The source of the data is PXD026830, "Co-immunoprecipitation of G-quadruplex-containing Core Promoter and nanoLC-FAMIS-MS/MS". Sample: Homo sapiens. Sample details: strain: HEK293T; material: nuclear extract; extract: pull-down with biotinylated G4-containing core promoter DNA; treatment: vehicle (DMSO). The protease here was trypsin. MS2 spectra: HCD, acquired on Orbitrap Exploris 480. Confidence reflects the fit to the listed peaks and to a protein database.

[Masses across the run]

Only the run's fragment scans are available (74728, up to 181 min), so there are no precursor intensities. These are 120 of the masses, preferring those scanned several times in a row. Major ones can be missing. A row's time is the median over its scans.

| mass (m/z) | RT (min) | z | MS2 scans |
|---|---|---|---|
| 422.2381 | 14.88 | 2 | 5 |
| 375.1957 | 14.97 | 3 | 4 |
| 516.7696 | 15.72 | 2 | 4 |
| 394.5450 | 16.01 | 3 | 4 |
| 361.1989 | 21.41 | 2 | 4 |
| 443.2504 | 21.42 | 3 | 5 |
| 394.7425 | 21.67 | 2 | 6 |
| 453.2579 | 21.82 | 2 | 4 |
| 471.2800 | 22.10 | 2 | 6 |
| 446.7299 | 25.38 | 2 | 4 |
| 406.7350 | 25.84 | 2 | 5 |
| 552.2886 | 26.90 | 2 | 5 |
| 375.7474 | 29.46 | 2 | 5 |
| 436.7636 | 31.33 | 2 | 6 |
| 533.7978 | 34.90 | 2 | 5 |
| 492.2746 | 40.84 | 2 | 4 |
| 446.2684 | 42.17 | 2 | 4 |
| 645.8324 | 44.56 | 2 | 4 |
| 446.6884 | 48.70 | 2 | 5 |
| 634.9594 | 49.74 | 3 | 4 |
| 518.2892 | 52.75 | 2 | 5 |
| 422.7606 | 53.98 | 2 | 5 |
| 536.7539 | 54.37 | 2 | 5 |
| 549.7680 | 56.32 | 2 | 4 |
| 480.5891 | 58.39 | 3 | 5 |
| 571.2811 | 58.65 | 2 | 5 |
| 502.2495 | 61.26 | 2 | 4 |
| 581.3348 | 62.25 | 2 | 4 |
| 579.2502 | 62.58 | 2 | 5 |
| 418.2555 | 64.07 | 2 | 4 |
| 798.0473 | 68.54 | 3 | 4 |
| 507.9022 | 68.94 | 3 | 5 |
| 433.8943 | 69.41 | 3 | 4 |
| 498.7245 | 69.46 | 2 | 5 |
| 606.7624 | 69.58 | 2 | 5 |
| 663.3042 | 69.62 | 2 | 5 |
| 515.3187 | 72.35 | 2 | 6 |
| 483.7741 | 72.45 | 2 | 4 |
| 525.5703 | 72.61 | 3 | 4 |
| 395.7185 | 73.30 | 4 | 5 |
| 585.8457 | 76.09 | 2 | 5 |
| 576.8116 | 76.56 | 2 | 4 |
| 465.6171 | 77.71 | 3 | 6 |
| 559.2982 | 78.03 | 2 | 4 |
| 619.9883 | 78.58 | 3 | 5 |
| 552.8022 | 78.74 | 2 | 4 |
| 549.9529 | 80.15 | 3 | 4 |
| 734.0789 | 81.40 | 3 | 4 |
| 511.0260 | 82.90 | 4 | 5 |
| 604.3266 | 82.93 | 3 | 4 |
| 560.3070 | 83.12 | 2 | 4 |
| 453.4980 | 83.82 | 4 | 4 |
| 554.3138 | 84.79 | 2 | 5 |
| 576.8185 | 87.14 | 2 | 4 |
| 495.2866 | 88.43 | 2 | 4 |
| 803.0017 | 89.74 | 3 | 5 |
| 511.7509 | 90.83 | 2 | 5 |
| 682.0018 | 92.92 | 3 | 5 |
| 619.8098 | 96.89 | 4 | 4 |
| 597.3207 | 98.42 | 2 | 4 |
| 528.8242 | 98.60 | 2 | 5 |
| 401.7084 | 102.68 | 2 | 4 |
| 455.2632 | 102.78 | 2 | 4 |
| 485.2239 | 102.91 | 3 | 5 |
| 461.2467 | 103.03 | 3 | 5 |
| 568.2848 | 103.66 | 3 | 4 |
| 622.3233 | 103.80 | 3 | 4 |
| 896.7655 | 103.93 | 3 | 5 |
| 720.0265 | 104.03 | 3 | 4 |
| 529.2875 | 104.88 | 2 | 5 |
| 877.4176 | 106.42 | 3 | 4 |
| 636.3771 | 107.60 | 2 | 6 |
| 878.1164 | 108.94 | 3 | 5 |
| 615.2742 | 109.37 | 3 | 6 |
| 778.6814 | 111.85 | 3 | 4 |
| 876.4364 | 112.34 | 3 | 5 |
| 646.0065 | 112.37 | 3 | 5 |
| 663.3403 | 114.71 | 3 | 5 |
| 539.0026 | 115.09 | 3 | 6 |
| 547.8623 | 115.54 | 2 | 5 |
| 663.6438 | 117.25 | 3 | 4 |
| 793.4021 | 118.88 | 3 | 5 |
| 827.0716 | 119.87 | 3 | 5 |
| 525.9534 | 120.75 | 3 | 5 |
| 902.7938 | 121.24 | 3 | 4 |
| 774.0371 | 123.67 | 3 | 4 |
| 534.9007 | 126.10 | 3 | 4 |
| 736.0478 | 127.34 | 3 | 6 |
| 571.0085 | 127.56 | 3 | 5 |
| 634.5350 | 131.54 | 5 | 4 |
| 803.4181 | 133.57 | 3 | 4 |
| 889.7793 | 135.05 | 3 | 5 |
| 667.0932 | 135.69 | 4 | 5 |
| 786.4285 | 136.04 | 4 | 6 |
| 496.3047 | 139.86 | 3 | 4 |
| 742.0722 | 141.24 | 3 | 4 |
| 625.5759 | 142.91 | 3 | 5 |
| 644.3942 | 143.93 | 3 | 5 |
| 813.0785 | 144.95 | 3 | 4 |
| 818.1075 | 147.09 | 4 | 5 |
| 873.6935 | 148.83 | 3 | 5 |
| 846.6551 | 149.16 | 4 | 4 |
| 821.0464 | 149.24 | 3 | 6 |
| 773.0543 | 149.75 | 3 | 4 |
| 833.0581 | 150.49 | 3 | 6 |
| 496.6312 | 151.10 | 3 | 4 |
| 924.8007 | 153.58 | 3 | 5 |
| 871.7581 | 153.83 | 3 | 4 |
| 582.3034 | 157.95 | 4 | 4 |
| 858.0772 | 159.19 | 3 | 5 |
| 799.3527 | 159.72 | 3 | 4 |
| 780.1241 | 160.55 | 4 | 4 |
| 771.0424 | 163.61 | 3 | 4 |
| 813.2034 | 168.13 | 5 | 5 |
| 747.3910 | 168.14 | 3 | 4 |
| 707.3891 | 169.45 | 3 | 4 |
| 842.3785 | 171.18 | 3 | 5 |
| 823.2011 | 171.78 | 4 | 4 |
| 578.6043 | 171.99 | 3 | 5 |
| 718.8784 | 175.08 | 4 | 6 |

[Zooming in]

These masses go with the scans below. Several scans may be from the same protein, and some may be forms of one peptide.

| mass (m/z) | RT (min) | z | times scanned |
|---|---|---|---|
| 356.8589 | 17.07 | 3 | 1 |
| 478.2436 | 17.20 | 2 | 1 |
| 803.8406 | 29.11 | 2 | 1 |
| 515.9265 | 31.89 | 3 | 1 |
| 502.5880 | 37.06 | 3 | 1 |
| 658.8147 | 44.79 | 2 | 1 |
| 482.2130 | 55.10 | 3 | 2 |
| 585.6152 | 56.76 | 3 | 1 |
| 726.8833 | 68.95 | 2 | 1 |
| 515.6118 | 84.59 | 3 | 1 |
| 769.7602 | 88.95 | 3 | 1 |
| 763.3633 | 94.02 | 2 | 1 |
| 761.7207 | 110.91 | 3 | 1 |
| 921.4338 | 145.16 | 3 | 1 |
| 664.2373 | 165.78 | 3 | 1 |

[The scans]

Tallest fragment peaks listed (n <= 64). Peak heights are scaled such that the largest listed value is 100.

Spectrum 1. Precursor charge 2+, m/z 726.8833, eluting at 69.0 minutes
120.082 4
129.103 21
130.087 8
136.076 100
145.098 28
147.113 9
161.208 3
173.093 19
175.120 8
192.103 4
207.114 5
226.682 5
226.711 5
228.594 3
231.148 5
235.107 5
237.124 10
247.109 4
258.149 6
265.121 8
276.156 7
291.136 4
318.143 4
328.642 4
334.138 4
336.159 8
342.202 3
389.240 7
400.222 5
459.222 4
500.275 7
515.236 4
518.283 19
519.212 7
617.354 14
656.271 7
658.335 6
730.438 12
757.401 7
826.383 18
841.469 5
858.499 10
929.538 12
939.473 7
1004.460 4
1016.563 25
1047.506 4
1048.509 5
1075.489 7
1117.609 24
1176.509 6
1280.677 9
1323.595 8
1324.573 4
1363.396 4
Ions assigned:
147.113,y1 +K
276.156,y2 +E
389.240,y3 +L
518.283,y4 +E
617.354,y5 +V
730.438,y6 +L
858.499,y7 +Q
929.538,y8 +A
1016.563,y9 +S
1117.609,y10 +T
1280.677,y11 +Y
173.093,b2 +TA
336.159,b3 +Y
129.103,y1-H2O
130.087,y1-NH3
258.149,y2-H2O
500.275,y4-H2O
841.469,y7-NH3
318.143,b3-H2O
1047.506,b10-NH3
145.098,a2
207.114,internal-AY-CO
235.107,internal-AY
237.124,internal-YT-CO
247.109,internal-YT-H2O
265.121,internal-YT
342.202,internal-LVE
400.222,internal-SAQL
136.076,immonium Y
1048.509,b10-NH3 isotope
Hits:
* TAYTSAQLVELEK [high]
Probably co-isolated: LRVC[Carbamidomethyl]EVC[Carbamidomethyl]SAYLGLHDNDR (3+), giving y1 175.120, b5 658.335, b6 757.401, y7 826.383, y8 939.473

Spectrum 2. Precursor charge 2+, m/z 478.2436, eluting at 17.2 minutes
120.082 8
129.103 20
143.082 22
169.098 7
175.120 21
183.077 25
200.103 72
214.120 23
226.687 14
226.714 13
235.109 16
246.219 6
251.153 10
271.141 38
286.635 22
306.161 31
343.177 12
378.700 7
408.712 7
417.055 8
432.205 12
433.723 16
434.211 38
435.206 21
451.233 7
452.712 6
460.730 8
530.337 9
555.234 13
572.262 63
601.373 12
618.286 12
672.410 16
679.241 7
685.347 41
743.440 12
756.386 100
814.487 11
Ions assigned:
175.120,y1 +R
306.161,y2 +M
435.206,y3 +E
572.262,y4 +H
286.635,y4++
685.347,y5 +L
343.177,y5++
756.386,y6 +A
378.700,y6++
200.103,b2 +AQ
271.141,b3 +A
555.234,y4-NH3
433.723,y7-H2O++
434.211,y7-NH3++
183.077,b2-NH3
251.153,internal-LH
451.233,internal-ALHE
Hits:
* AQALHEMR [high]

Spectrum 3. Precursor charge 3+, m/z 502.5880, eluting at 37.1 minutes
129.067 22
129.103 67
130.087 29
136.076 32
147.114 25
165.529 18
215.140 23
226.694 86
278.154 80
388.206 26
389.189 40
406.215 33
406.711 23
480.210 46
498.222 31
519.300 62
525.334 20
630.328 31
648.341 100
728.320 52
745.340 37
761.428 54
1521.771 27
Ions assigned:
147.114,y1 +K
278.154,y2 +M
406.215,y3 +Q
519.300,y4 +L
648.341,y5 +E
761.428,y6 +L
745.340,b6
129.103,y1-H2O
130.087,y1-NH3
388.206,y3-H2O
389.189,y3-NH3
630.328,y5-H2O
498.222,b4-NH3
728.320,b6-NH3
Hits:
* QEKETELELQMK [high]

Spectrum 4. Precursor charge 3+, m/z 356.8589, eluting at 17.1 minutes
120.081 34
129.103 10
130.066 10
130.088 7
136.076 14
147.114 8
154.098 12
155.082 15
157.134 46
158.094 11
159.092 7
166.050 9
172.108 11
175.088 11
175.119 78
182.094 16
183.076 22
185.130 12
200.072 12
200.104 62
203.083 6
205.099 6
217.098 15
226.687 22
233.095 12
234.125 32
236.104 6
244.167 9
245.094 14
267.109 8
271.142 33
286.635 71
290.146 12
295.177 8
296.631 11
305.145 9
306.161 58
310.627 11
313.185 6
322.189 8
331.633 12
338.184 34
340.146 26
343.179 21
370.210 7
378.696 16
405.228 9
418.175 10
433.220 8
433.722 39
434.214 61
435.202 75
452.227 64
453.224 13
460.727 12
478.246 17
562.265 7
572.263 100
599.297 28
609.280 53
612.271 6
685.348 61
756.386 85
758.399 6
Compared with scan 2, the neutral mass is about 113.08 Da heavier. The peaks in common include that scan's y2, y3, y4, y4++, y5, y5++, y6 and y6++. Moved by the same mass: scan 2's b2 to 313.185 (b3 here).
Ions assigned:
175.119,y1 +R
306.161,y2 +M
435.202,y3 +E
572.263,y4 +H
286.635,y4++
685.348,y5 +L
343.179,y5++
756.386,y6 +A
378.696,y6++
478.246,y8++ +AQ
185.130,b2 +LA
313.185,b3 +Q
158.094,y1-NH3
418.175,y3-NH3
433.722,y7-H2O++
434.214,y7-NH3++
295.177,b3-H2O
157.134,a2
172.108,internal-AQ-CO
200.104,internal-AQ
267.109,internal-HE
271.142,internal-AQA
322.189,internal-ALH
Hits:
* LAQALHEMR [high]

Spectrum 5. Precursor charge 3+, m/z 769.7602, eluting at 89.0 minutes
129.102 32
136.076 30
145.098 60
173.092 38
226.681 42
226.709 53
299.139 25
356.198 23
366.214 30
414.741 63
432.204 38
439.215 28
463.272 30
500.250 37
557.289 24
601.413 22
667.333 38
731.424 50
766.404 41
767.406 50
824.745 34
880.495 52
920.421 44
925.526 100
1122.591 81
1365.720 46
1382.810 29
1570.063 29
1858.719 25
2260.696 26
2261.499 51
Ions assigned:
731.424,y7
366.214,y7++
414.741,y8++ +P
925.526,y9 +P
463.272,y9++
500.250,b8++
Hits:
* QRQDQTLELVGLPPPPPPPAR with an M+1 precursor [low]

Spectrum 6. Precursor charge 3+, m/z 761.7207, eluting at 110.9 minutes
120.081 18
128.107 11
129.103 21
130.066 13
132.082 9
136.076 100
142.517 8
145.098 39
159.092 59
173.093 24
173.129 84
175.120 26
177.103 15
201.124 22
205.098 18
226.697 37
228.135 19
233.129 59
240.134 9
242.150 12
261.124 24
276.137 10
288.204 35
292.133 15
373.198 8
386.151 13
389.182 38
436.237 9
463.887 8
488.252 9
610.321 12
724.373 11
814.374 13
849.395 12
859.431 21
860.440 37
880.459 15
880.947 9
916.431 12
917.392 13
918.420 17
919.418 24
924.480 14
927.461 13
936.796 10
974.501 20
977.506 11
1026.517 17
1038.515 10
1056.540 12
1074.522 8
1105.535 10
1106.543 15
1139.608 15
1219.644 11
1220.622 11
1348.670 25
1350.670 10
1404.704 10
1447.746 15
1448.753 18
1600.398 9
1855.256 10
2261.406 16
Against scan 1, the neutral mass is about 830.39 Da heavier. The peaks in common include scan 1's b2. Shifted by that mass: scan 1's y1 to 977.506 (y7 here), y2 to 1106.543 (y8 here), y3 to 1219.644 (y9 here), y4 to 1348.670 (y10 here), y5 to 1447.746 (y11 here).
Ions assigned:
175.120,y1 +R
436.237,y3 +FN
849.395,y6 +EFH
977.506,y7 +K
1106.543,y8 +E
1219.644,y9 +L
610.321,y9++
1348.670,y10 +E
1447.746,y11 +V
724.373,y11++
880.459,y14++ +AQL
974.501,y16++ +TS
173.093,b2 +TA
924.480,b16++
145.098,a2
120.081,immonium F
136.076,immonium Y
1448.753,y11 isotope
Hits:
* TAYTSAQLVELEKEFHFNR [high]

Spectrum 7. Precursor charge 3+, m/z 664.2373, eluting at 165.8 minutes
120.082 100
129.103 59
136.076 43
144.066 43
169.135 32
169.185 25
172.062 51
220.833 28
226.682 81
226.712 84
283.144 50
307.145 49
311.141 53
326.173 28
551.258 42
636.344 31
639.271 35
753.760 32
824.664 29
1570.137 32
Ions assigned: nothing assigned
Hits: unknown

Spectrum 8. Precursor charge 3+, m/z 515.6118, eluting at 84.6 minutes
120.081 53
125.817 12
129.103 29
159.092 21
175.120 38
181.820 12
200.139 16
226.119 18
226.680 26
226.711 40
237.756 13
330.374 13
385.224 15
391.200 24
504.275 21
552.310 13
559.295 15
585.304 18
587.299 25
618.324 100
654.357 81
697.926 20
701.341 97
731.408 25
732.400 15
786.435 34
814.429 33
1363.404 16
Ions assigned:
175.120,y1 +R
391.200,y3 +SE
504.275,y4 +L
618.324,y5 +N
731.408,y6 +L
385.224,b3 +RVE
587.299,b5 +MA
701.341,b6 +N
814.429,b7 +L
120.081,b2-NH3++
786.435,a7
Hits:
* RVEMANLLNLSER [high]

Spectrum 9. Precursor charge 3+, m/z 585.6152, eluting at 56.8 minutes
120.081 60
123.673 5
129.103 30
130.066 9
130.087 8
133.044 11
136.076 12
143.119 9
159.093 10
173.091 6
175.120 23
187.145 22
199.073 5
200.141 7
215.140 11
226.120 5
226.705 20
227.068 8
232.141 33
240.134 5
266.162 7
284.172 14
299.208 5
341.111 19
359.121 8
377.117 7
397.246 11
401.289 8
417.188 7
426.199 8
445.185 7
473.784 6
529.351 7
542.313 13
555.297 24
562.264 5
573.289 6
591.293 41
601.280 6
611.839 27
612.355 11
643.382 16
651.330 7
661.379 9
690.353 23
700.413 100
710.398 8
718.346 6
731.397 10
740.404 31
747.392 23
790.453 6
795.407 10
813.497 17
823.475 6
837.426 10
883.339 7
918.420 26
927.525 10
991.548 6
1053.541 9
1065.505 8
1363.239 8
Ions assigned:
284.172,y2 +HK
591.293,y5 +GSY
690.353,y6 +V
837.426,y7 +F
200.141,b2 +KA
299.208,b3 +V
542.313,b5 +GW
918.420,b8 +TC[Carbamidomethyl]D
129.103,y1-H2O
130.087,y1-NH3
266.162,y2-H2O
573.289,y5-H2O
377.117,internal-TC[Carbamidomethyl]D
445.185,internal-GSYH
120.081,immonium F
133.044,immonium C(cam)
136.076,immonium Y
159.093,immonium W
Hits:
* KAVGWTC[Carbamidomethyl]DFVGSYHK [high]
Probably co-isolated: EDNIGNQLLR (2+), giving y1 175.120, b3 359.121, y3 401.289, y4 529.351, y6 700.413, y7 813.497

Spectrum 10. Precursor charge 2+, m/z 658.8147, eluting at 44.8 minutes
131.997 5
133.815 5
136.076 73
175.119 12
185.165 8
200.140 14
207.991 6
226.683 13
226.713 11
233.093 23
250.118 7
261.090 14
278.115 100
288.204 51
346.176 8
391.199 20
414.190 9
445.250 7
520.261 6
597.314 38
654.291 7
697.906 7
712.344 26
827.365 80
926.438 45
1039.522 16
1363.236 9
Ions assigned:
175.119,y1 +R
288.204,y2 +L
597.314,y5 +GHD
712.344,y6 +D
827.365,y7 +D
414.190,y7++
926.438,y8 +V
1039.522,y9 +L
520.261,y9++
278.115,b2 +YN
391.199,b3 +L
261.090,b2-NH3
250.118,a2
136.076,immonium Y
Hits:
* YNLVDDGHDLR [high]

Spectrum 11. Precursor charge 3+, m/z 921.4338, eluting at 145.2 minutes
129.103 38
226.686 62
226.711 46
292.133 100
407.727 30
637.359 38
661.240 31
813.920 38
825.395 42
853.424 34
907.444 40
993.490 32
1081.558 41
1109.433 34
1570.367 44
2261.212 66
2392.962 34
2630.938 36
Ions assigned:
292.133,y2 +C[Carbamidomethyl]L
825.395,y7
993.490,y9 +PA
637.359,b6
853.424,b8 +SE
1081.558,b10 +VE
Hits:
* IDPPLTSEVESSASGSGPGPAPSFTTC[Carbamidomethyl]L with an M+1 precursor [low]

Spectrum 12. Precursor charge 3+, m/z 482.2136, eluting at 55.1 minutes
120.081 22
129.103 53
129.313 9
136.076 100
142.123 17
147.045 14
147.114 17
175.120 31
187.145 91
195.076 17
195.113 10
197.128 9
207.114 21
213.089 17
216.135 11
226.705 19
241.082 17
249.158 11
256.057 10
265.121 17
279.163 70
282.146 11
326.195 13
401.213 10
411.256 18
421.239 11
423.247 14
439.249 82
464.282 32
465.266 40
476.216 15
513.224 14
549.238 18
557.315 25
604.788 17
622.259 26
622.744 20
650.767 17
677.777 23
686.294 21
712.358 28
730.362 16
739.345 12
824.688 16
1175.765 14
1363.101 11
Ions assigned: nothing assigned
Hits: no reliable match

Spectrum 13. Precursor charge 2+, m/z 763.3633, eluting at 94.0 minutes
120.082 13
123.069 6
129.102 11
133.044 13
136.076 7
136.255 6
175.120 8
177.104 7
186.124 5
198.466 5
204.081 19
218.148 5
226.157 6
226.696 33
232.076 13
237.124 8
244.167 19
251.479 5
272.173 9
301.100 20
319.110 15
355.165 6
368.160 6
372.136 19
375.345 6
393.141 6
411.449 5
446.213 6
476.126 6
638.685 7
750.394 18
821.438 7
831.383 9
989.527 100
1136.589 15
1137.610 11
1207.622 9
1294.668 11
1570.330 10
Ions assigned:
175.120,y1 +R
272.173,y2 +P
750.394,y6
821.438,y7 +A
989.527,y9 +PA
1136.589,y10 +F
1207.622,y11 +A
1294.668,y12 +S
232.076,b2 +C[Carbamidomethyl]A
319.110,b3 +S
301.100,b3-H2O
372.136,b4-H2O
133.044,a1
204.081,a2
120.082,immonium F
136.076,immonium Y
Hits:
* C[Carbamidomethyl]ASAFPAAPAFYPR [high]

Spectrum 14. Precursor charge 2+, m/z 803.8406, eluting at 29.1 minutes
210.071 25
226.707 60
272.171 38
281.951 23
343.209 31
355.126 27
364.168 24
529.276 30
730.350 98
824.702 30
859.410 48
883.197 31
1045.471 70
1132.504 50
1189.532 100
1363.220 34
Ions assigned:
272.171,y2 +PR
343.209,y3 +A
529.276,y5 +GE
730.350,y7 +NS
1045.471,y9 +WE
1132.504,y10 +S
1189.532,y11 +G
Hits:
* GSSGEGSWENSGEAPR [fairly high]

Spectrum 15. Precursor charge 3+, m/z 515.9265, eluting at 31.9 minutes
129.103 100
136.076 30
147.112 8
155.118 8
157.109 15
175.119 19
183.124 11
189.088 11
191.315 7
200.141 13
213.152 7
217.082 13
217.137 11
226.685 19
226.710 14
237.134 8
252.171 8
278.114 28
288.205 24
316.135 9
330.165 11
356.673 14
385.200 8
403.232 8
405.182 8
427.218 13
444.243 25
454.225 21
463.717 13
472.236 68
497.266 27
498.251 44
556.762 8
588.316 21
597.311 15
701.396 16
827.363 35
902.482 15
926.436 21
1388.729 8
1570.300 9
Relative to scan 10, this peptide measures about 229.14 Da heavier. Recurring here: that scan's y1, y2, y5, y7 and y8.
Ions assigned:
175.119,y1 +R
288.205,y2 +L
403.232,y3 +D
597.311,y5 +GH
356.673,y6++ +D
827.363,y7 +D
926.436,y8 +V
463.717,y8++
157.109,y1-H2O
405.182,y7-H2O++
701.396,b6-H2O
136.076,immonium Y
Hits:
* TKYNLVDDGHDLR [high]

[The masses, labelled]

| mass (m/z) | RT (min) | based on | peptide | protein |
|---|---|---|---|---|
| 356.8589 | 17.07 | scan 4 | LAQALHEMR | LMNB1 |
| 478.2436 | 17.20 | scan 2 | AQALHEMR | LMNB1 |
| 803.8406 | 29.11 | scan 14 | GSSGEGSWENSGEAPR | KLF14 |
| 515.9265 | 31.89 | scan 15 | TKYNLVDDGHDLR | NOS1AP |
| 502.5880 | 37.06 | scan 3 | QEKETELELQMK | WDR75 |
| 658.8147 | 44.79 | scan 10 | YNLVDDGHDLR | NOS1AP |
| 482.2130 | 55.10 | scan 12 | no label | - |
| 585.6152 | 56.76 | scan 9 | KAVGWTC[Carbamidomethyl]DFVGSYHK | WDR75 |
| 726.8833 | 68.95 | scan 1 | TAYTSAQLVELEK | HOXB3 (or a close relative) |
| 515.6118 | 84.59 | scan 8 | RVEMANLLNLSER | HOXB3 |
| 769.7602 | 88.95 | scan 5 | QRQDQTLELVGLPPPPPPPAR with an M+1 precursor (uncertain) | NKX2-5, if the peptide is right |
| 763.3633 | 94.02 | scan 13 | C[Carbamidomethyl]ASAFPAAPAFYPR | NKX2-5 |
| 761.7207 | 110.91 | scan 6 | TAYTSAQLVELEKEFHFNR | HOXB3 (or a close relative) |
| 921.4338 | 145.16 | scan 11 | IDPPLTSEVESSASGSGPGPAPSFTTC[Carbamidomethyl]L with an M+1 precursor (uncertain) | KLF14, if the peptide is right |
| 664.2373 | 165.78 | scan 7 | no label | - |

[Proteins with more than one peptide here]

- Scans 1, 6 and 8: 3 peptides of Homeobox protein Hox-B3 (HOXB3, P14651). These scans cover residues 193-211 and 218-230 of its 431 residues. 2 of the peptides could also come from a close relative.
- Scans 2 and 4: 2 peptides of Lamin-B1 (LMNB1, P20700). These scans cover residues 242-250 of its 586 residues.
- Scans 3 and 9: 2 peptides of WD repeat-containing protein 75 (WDR75, Q8IWA0). These scans cover residues 409-420 and 484-498 of its 830 residues.
- Scans 10 and 15: 2 peptides of Carboxyl-terminal PDZ ligand of neuronal nitric oxide synthase protein (NOS1AP, O75052). These scans cover residues 5-17 of its 506 residues.